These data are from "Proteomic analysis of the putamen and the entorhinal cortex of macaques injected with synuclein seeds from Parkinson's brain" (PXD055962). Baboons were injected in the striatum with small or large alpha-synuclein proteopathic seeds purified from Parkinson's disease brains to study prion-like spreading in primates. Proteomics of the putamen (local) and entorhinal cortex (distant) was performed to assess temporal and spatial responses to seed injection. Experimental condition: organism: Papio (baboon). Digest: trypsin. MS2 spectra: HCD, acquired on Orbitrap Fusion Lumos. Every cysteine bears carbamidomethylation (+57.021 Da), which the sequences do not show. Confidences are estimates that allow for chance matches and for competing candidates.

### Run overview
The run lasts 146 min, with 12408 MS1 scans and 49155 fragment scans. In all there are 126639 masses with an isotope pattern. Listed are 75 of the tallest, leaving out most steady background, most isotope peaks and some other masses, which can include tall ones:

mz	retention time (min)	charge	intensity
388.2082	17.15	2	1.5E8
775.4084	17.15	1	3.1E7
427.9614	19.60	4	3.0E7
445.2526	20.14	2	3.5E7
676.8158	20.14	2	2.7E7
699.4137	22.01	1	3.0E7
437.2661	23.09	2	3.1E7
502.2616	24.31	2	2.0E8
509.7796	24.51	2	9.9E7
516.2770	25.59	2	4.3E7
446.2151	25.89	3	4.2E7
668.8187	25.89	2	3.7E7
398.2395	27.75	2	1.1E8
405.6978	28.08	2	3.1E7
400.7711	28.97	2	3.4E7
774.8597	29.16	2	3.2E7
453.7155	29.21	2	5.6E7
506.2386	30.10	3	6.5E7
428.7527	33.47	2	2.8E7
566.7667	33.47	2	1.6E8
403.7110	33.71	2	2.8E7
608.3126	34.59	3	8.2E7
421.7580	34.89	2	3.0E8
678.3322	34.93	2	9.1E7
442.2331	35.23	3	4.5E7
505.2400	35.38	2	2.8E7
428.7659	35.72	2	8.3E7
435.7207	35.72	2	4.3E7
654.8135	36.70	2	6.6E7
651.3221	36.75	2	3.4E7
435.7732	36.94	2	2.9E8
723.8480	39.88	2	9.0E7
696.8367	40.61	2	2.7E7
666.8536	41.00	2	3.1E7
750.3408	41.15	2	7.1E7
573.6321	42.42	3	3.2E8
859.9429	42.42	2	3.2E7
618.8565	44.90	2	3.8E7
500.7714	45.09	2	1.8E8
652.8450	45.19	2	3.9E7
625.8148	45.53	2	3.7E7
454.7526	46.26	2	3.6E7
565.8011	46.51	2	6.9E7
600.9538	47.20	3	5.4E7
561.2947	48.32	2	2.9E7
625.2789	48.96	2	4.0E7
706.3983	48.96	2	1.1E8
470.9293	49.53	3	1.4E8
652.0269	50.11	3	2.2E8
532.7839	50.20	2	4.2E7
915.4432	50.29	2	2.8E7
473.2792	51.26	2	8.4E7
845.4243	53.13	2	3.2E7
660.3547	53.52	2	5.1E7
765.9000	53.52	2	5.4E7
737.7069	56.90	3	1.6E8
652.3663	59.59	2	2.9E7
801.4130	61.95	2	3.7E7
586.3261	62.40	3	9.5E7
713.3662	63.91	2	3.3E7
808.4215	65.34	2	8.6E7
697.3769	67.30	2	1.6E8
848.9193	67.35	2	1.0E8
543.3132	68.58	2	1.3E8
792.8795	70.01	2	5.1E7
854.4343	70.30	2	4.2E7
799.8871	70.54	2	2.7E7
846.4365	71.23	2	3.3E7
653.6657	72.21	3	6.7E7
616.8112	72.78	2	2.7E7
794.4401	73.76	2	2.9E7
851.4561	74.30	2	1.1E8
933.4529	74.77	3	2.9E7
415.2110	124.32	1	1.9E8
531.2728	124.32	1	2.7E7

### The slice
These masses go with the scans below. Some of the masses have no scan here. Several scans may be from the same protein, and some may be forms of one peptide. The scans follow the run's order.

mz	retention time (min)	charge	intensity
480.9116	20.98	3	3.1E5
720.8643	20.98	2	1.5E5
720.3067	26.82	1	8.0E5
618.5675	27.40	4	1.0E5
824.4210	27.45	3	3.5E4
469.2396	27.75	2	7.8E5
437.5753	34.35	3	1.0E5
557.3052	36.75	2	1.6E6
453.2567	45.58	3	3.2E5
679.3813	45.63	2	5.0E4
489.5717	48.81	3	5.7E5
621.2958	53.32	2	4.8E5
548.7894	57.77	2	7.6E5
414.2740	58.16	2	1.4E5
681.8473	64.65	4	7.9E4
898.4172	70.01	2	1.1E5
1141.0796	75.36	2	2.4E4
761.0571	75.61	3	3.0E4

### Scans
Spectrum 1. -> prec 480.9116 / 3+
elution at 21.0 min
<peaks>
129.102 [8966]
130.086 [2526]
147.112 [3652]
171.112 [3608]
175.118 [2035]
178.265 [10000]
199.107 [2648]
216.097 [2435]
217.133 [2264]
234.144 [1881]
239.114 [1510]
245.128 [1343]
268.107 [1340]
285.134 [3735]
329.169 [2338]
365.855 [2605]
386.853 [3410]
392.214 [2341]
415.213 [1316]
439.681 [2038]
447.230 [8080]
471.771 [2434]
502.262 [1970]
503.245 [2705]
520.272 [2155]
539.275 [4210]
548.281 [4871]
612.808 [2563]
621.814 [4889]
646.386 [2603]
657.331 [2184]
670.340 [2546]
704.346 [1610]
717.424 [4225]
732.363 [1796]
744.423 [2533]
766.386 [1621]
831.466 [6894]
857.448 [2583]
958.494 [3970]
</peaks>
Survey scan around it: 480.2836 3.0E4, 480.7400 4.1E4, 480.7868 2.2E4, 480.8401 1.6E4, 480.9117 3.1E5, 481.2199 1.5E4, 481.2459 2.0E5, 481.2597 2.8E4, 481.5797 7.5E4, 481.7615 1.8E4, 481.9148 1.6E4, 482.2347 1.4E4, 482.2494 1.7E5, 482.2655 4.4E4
Explained peaks: y1-H2O = 129.10 | y1-NH3 = 130.09 | y1 = 147.11 | a2 = 171.11 | b2 = 199.11 | internal PF-CO = 217.13 | y2 = 234.14 | internal HT = 239.11 | internal PF = 245.13 | internal FH = 285.13 | y6++ = 329.17 | y10+++ = 365.86 | y4 = 392.21 | y12+++ = 447.23 | y5-H2O = 502.26 | y5-NH3 = 503.25 | y5 = 520.27 | y10-H2O++ = 539.28 | y10++ = 548.28 | y11-H2O++ = 612.81 | y11++ = 621.81 | y6 = 657.33 | y12++ = 670.34 | b7-H2O = 766.39 | y8 = 857.45 | y9 = 958.49
Candidates:
#1 TPFHTSLHQGTSK (confidence 99%)

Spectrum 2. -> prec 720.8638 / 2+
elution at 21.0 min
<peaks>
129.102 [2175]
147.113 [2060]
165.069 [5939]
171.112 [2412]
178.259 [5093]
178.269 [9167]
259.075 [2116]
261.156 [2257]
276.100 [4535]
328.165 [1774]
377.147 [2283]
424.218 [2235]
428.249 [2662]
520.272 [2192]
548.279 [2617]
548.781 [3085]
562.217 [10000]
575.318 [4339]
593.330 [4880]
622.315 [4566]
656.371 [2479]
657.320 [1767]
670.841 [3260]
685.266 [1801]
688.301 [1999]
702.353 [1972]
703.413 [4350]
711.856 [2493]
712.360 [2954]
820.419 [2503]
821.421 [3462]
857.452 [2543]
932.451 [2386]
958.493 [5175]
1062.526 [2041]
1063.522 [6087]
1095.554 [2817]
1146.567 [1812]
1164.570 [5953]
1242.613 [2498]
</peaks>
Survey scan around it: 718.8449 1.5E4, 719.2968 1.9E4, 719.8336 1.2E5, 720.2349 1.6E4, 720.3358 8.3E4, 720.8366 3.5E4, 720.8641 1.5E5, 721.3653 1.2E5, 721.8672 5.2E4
The same neutral mass as scan 1, in a different charge state and at about the same time. The peaks in common include scan 1's y1, y5, y8, y9 and y10++.
Explained peaks: y1-H2O = 129.10 | y1 = 147.11 | a2 = 171.11 | b3-H2O = 328.17 | y5 = 520.27 | y10++ = 548.28 | y10++ isotope = 548.78 | p-H2O++ = 711.86 | p-H2O++ isotope = 712.36 | y8 = 857.45 | y9 = 958.49 | y10 = 1095.55 | y11 = 1242.61
Candidates:
#1 TPFHTSLHQGTSK (confidence 99%)

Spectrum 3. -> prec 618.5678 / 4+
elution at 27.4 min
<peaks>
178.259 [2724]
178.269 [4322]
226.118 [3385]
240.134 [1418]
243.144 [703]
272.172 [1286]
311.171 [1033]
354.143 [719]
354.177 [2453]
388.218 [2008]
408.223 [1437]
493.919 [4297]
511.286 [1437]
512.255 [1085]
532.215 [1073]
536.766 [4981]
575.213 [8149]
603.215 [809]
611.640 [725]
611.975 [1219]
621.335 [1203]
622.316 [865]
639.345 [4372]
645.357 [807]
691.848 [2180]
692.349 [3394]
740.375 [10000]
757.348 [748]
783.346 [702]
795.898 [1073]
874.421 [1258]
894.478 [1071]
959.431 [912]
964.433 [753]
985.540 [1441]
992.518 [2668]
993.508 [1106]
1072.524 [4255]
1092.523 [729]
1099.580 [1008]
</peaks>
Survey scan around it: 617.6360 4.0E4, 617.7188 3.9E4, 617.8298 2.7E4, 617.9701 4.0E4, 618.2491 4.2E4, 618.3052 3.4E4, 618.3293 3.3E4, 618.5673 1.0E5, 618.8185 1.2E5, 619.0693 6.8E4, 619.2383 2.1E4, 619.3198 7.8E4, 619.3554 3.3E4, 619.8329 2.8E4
Explained peaks: b2-H2O = 226.12 | internal PAA = 240.13 | b6-H2O++ = 311.17 | internal QPQ = 354.18 | y4 = 388.22 | internal PPAAA = 408.22 | y16+++ = 493.92 | b5 = 511.29 | y11++ = 536.77 | y19+++ = 611.64 | y19+++ isotope = 611.98 | b6-H2O = 621.34 | b6-NH3 = 622.32 | b6 = 639.35 | y6 = 645.36 | y15++ = 691.85 | y15++ isotope = 692.35 | y16++ = 740.38 | y17-NH3++ = 795.90 | b9 = 992.52 | y11 = 1072.52
Candidates:
#1 DKAPVQPQQPPAAAPGGTDEKPSGK (confidence 90%)

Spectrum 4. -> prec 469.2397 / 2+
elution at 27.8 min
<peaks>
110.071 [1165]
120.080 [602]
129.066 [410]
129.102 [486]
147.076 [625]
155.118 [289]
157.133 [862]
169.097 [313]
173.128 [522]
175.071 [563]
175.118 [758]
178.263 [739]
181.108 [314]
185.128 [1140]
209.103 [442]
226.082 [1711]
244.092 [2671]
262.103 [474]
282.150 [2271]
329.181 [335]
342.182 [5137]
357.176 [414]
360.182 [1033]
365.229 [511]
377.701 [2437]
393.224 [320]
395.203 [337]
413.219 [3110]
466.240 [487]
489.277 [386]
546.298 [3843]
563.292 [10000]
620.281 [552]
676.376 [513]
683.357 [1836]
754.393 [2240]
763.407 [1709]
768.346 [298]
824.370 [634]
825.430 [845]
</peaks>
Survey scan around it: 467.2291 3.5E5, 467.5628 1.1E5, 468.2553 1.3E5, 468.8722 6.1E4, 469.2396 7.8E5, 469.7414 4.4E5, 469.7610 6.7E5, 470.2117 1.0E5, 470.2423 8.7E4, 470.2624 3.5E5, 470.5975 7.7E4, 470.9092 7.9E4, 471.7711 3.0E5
Explained peaks: a2 = 147.08 | b2 = 175.07 | y1 = 175.12 | b3-H2O = 244.09 | b3 = 262.10 | y5++ = 282.15 | b4-H2O = 357.18 | y3 = 395.20 | y4 = 466.24 | y5 = 563.29 | y6 = 676.38 | y7 = 763.41
Candidates:
#1 SSSLPAYGR (confidence 99%)

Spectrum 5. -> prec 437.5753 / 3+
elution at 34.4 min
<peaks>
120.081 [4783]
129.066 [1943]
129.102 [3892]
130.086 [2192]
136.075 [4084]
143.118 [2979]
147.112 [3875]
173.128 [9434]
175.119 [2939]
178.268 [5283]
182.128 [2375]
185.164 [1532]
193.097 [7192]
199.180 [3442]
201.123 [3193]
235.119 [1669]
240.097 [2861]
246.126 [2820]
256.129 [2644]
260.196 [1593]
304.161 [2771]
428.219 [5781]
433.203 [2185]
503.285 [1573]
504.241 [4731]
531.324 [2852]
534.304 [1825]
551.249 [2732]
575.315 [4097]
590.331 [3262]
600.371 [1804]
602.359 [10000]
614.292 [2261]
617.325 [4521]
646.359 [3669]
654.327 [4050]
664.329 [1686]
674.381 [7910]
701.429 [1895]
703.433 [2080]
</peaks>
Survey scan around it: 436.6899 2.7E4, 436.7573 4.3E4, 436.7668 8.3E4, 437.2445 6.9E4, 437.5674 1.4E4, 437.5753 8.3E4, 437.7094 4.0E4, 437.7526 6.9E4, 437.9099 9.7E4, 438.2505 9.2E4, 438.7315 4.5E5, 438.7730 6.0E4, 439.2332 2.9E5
Explained peaks: y1-H2O = 129.10 | y1-NH3 = 130.09 | y1 = 147.11 | b5 = 534.30 | y4 = 551.25 | y5 = 664.33
Candidates:
#1 LPHSVLLEM(ox)QK (confidence 90%)

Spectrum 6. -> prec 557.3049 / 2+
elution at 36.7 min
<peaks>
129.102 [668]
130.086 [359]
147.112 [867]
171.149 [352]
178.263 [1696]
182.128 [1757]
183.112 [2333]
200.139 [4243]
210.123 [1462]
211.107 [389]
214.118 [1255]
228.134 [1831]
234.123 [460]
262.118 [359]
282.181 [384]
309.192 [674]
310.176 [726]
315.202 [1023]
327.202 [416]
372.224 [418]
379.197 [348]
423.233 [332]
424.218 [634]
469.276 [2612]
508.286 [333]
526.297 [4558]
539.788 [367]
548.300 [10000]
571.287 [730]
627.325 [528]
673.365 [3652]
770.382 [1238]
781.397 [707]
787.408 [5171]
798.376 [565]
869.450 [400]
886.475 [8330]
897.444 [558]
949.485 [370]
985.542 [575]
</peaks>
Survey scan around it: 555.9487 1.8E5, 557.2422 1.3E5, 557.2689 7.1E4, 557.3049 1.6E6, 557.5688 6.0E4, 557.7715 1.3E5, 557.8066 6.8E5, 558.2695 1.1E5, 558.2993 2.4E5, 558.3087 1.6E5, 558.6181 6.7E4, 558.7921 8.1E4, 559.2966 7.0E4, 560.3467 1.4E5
Explained peaks: y1-H2O = 129.10 | y1-NH3 = 130.09 | y1 = 147.11 | a2 = 200.14 | b2-H2O = 210.12 | b2-NH3 = 211.11 | internal VN = 214.12 | b2 = 228.13 | internal NF-CO = 234.12 | internal NF = 262.12 | b3-H2O = 309.19 | b3-NH3 = 310.18 | y3 = 315.20 | b3 = 327.20 | y4 = 372.22 | b4-H2O = 423.23 | b4-NH3 = 424.22 | y5 = 469.28 | y6 = 526.30 | p-H2O++ = 548.30 | b5-NH3 = 571.29 | b6-H2O = 627.33 | y7 = 673.37 | y8-NH3 = 770.38 | b8-H2O = 781.40 | y8 = 787.41 | y9-NH3 = 869.45 | y9 = 886.48 | b10-H2O = 949.49 | y10 = 985.54
Candidates:
#1 QVVNFGPGPAK (confidence 99%)

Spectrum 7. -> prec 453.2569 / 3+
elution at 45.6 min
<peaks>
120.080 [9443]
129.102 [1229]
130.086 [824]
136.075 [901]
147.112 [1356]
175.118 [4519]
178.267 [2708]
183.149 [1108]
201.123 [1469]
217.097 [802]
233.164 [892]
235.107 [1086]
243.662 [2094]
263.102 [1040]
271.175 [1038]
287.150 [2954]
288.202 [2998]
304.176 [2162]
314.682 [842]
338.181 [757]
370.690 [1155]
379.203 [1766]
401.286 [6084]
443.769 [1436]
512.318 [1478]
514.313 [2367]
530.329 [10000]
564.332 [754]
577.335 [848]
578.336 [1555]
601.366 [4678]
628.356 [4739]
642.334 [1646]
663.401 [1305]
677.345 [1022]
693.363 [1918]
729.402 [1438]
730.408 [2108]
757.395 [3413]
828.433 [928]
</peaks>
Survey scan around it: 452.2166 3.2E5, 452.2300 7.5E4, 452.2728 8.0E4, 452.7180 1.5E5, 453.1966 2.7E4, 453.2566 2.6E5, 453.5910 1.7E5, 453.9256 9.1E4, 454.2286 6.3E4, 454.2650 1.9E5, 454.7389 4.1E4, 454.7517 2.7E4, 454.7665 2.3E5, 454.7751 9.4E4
Explained peaks: imm F = 120.08 | y1 = 175.12 | y2-NH3 = 271.18 | b2-NH3 = 287.15 | y2 = 288.20 | b2 = 304.18 | b5++ = 314.68 | b6-NH3++ = 370.69 | b6++ = 379.20 | y3 = 401.29 | y4-H2O = 512.32 | b4 = 514.31 | y4 = 530.33 | y5 = 601.37 | b5 = 628.36 | a6 = 729.40 | y6 = 730.41 | b6 = 757.40 | b7 = 828.43
Candidates:
#1 FRPLNEAEILR (confidence 99%)

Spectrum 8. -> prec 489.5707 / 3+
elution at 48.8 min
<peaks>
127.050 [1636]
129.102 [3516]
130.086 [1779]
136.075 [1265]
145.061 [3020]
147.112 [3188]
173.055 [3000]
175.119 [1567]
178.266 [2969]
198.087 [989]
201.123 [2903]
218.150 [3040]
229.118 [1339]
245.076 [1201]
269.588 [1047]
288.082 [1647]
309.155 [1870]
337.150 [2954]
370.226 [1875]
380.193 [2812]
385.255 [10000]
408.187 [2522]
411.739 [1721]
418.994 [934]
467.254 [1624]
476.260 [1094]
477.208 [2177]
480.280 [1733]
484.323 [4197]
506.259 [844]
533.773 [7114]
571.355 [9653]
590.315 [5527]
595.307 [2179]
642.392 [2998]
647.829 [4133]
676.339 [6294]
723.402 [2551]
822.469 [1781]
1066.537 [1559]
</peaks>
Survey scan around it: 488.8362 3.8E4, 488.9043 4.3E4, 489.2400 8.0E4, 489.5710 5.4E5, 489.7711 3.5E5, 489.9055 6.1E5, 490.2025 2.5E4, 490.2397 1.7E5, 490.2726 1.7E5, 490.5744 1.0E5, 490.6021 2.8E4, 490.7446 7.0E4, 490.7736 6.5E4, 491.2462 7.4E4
Explained peaks: y1-H2O = 129.10 | y1-NH3 = 130.09 | imm Y = 136.08 | a2 = 145.06 | y1 = 147.11 | b2 = 173.06 | y2-NH3 = 201.12 | y2 = 218.15 | internal DL = 229.12 | internal DE = 245.08 | b3 = 288.08 | y7++ = 411.74 | y8-H2O++ = 467.25 | y8++ = 476.26 | y4 = 480.28 | internal VKDY = 506.26 | y9++ = 533.77 | y10++ = 590.32 | y5 = 595.31 | y11++ = 647.83 | y12++ = 676.34 | y6 = 723.40 | y7 = 822.47 | y9 = 1066.54
Candidates:
#1 N(deam)GDLDEVKDYVAK (confidence 99%)

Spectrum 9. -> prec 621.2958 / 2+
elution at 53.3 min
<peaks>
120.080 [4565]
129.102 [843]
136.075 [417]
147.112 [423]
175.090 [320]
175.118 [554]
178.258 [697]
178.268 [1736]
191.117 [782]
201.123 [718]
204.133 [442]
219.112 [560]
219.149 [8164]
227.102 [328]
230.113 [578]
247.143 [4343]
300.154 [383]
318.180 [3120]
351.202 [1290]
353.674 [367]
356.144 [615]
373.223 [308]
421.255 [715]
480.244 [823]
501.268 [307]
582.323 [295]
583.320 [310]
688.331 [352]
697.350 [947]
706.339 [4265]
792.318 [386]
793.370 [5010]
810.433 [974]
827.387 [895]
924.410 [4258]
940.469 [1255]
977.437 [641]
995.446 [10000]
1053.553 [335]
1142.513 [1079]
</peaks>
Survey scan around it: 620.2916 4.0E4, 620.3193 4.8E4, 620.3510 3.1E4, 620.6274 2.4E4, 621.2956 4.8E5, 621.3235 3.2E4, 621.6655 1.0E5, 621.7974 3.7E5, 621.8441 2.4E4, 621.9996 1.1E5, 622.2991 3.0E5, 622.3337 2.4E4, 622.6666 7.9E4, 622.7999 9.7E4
Explained peaks: imm F = 120.08 | y1-H2O = 129.10 | y1 = 147.11 | internal FA-CO = 191.12 | y2 = 204.13 | internal FA = 219.11 | a2 = 219.15 | internal PE = 227.10 | b2 = 247.14 | b3 = 318.18 | y3 = 351.20 | y6++ = 353.67 | internal PEE = 356.14 | y4 = 480.24 | y6-H2O = 688.33 | y6 = 706.34 | y7 = 793.37 | y8 = 924.41 | y9-H2O = 977.44 | y9 = 995.45 | y10 = 1142.51
Candidates:
#1 VFAMSPEEFGK (confidence 99%)
Likely co-fragmented peptide: DLKPENILLDEEGHIK, 3+, precursor 621.67. Ions: y5 = 583.32 | b6 = 697.35 | b7 = 810.43 | y7 = 827.39 | y8 = 940.47 | y9 = 1053.55

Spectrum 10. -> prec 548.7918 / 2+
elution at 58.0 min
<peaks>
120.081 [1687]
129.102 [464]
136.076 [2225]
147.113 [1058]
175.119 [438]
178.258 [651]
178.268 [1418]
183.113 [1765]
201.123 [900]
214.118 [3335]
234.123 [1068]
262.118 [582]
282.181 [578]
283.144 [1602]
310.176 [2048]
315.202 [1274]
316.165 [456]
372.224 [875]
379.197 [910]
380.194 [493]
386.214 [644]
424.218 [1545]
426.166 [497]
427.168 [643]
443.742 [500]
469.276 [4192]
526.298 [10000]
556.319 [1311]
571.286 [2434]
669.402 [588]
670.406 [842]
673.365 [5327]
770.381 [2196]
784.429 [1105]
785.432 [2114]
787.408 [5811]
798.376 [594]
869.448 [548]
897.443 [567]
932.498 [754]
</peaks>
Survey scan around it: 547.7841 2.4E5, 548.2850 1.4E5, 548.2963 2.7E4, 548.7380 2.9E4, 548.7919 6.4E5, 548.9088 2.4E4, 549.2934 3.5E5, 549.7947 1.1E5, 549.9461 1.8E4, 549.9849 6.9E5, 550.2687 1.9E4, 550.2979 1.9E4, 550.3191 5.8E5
Against scan 6, the neutral mass is about 17.03 Da lighter. Recurring here: that scan's y1, y3, y4, y5, y6, y7 and y8. Shifted by that mass: that scan's b3 to 310.18.
Explained peaks: imm F = 120.08 | y1-H2O = 129.10 | y1 = 147.11 | a2 = 183.11 | y2-NH3 = 201.12 | internal VN = 214.12 | internal NF-CO = 234.12 | internal NF = 262.12 | a3 = 282.18 | b3 = 310.18 | y3 = 315.20 | y4 = 372.22 | b4 = 424.22 | y9++ = 443.74 | y5 = 469.28 | y6 = 526.30 | b5 = 571.29 | y7 = 673.37 | y8-NH3 = 770.38 | y8 = 787.41 | y9-NH3 = 869.45
Candidates:
#1 (pyro)-QVVNFGPGPAK (confidence 99%)
Likely co-fragmented peptide: YFDLGLPNR, 2+, precursor 547.78. Ions: y1 = 175.12 | y3 = 386.21 | b3 = 426.17 | y5 = 556.32 | y6 = 669.40 | y7 = 784.43

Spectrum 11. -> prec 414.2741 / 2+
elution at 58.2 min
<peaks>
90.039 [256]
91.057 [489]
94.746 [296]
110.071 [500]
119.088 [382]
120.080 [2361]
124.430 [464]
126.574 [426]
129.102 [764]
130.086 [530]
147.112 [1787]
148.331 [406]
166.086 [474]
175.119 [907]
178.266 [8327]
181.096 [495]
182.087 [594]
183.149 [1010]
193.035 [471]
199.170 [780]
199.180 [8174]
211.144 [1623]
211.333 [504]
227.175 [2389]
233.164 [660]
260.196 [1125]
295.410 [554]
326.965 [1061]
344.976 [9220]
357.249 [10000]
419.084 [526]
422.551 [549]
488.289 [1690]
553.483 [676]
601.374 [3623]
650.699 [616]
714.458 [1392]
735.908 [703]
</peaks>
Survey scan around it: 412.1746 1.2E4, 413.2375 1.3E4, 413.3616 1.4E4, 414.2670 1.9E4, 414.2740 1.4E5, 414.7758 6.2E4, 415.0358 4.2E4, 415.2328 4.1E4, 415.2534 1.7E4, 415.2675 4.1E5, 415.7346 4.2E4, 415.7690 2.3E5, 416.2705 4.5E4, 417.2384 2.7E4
Explained peaks: y1-H2O = 129.10 | y1-NH3 = 130.09 | y1 = 147.11 | internal PL-CO = 183.15 | a2 = 199.18 | internal PL = 211.14 | b2 = 227.18 | y2 = 260.20 | y3 = 357.25 | y4 = 488.29 | y5 = 601.37 | y6 = 714.46
Candidates:
#1 LLLMPLK (confidence 99%)

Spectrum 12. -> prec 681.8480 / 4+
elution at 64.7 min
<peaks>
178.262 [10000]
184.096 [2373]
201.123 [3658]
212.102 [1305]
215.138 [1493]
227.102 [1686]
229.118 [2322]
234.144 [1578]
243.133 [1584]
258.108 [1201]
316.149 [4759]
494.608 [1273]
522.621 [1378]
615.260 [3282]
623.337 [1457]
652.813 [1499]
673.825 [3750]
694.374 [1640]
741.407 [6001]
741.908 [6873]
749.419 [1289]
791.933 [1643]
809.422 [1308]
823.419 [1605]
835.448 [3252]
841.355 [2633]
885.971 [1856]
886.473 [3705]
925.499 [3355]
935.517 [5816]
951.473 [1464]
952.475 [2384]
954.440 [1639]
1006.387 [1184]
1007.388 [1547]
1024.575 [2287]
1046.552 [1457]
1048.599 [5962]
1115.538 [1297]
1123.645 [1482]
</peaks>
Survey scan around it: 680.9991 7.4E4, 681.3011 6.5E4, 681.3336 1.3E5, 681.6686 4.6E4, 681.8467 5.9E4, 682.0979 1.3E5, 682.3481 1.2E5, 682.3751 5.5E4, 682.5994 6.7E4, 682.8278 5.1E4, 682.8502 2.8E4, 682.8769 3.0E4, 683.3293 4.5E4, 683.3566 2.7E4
Explained peaks: a2 = 201.12 | b2 = 229.12 | y13+++ = 494.61 | b5 = 615.26 | y13++ = 741.41 | y13++ isotope = 741.91 | y14++ = 791.93 | y15++ = 835.45 | b7 = 841.36 | y16++ = 885.97 | y16++ isotope = 886.47 | b8 = 954.44 | y9 = 1024.58 | y19-H2O++ = 1046.55 | y10 = 1123.65
Candidates:
#1 VEEQEPELTSTPNFVVEVIKN(deam)HGK (confidence 75%)

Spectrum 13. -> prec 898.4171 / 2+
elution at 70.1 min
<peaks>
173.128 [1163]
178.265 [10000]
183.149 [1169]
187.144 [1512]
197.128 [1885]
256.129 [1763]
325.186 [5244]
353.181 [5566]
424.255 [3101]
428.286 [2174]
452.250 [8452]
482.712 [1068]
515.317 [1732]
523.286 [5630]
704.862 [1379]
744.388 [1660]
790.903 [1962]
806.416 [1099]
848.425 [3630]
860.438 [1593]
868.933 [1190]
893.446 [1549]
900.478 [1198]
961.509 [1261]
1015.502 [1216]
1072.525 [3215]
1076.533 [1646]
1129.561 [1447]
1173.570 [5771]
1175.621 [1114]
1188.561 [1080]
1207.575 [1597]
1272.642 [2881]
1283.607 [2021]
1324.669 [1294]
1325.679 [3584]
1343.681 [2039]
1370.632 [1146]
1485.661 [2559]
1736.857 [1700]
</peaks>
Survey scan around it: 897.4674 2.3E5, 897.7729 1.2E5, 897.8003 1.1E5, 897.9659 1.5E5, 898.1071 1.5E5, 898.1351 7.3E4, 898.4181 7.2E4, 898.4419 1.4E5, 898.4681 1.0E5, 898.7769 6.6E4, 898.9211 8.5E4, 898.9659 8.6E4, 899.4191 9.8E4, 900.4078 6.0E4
Explained peaks: y8 = 848.43 | y9 = 961.51 | y10 = 1076.53 | y11 = 1207.58 | y12 = 1370.63 | y13 = 1485.66
Candidates:
#1 NPVDYMDLPFSASPSR (confidence 90%)

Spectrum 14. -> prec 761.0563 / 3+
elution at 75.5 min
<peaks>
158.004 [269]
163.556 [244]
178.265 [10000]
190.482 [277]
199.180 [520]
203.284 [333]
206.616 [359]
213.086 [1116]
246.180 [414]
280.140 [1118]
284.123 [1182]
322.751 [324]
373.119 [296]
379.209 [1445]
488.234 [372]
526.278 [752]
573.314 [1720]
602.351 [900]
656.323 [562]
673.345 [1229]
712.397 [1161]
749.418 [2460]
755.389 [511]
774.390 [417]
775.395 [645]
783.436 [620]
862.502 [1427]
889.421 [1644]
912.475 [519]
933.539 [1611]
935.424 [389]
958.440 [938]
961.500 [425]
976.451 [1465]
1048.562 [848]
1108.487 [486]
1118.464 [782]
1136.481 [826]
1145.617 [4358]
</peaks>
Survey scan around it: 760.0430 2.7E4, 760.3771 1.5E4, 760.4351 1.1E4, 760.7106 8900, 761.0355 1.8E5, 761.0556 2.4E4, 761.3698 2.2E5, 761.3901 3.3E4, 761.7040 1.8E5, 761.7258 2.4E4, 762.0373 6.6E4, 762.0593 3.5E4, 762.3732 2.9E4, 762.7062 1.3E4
Explained peaks: b2 = 213.09 | b7 = 656.32 | y6 = 712.40 | b8 = 755.39 | y7 = 783.44 | y8 = 912.48
Candidates:
#1 DPSSAVVVTVGDELEAPEPITR (confidence 90%)
Likely co-fragmented peptide: AAHVFFTDSCPDALFNELVK, 3+, precursor 761.04. Ions: y2 = 246.18 | b3 = 280.14 | b4 = 379.21 | b5 = 526.28 | y5 = 602.35 | b6 = 673.35 | y6 = 749.42 | b7 = 774.39 | y7 = 862.50 | b8 = 889.42 | y8 = 933.54 | b9 = 976.45 | y9 = 1048.56 | b10 = 1136.48 | y10 = 1145.62

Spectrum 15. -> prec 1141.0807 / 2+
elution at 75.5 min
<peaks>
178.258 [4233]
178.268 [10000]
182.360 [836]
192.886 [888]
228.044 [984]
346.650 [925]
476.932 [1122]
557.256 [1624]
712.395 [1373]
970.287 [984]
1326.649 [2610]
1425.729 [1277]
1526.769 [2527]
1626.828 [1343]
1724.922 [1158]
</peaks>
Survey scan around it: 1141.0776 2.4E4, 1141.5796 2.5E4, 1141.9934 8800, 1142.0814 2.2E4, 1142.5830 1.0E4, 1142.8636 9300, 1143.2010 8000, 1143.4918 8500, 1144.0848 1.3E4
Explained peaks: b6 = 557.26 | y6 = 712.40 | y12 = 1326.65 | y13 = 1425.73 | y14 = 1526.77 | y16 = 1724.92
Candidates:
#1 DPSSAVVVTVGDELEAPEPITR (confidence 60%)

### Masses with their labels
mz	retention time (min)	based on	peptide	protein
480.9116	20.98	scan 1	TPFHTSLHQGTSK	DMTN
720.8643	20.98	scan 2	TPFHTSLHQGTSK	DMTN
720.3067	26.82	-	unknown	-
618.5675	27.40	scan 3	DKAPVQPQQPPAAAPGGTDEKPSGK	PSMD2
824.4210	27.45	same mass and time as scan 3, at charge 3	DKAPVQPQQPPAAAPGGTDEKPSGK	PSMD2
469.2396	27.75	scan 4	SSSLPAYGR	DMTN
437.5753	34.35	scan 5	LPHSVLLEM(ox)QK	Phosphoserine aminotransferase (A0A8I5NER9)
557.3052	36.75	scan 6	QVVNFGPGPAK	Phosphoserine aminotransferase (A0A8I5NER9)
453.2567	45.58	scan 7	FRPLNEAEILR	KIF5C
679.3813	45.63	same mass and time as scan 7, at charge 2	FRPLNEAEILR	KIF5C
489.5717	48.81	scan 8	N(deam)GDLDEVKDYVAK	MTPN
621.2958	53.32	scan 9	VFAMSPEEFGK	DMTN
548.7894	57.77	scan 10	(pyro)-QVVNFGPGPAK	Phosphoserine aminotransferase (A0A8I5NER9)
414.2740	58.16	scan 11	LLLMPLK	SLC4A4
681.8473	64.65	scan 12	VEEQEPELTSTPNFVVEVIKN(deam)HGK (uncertain)	C1QBP, if the peptide is right
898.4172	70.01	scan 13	NPVDYMDLPFSASPSR	SORBS1
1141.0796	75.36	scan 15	DPSSAVVVTVGDELEAPEPITR (uncertain)	RAD21L1, if the peptide is right
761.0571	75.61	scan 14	DPSSAVVVTVGDELEAPEPITR	RAD21L1

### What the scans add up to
- Scans 1, 2, 4 and 9: 3 peptides of Dematin (DMTN, A0A2I3N387, Papio anubis). These scans cover residues 274-295 and 379-389 of its 405 residues.
- Scans 5, 6 and 10: 2 peptides of Phosphoserine aminotransferase (A0A8I5NER9, Papio anubis). These scans cover residues 6-27 of its 370 residues.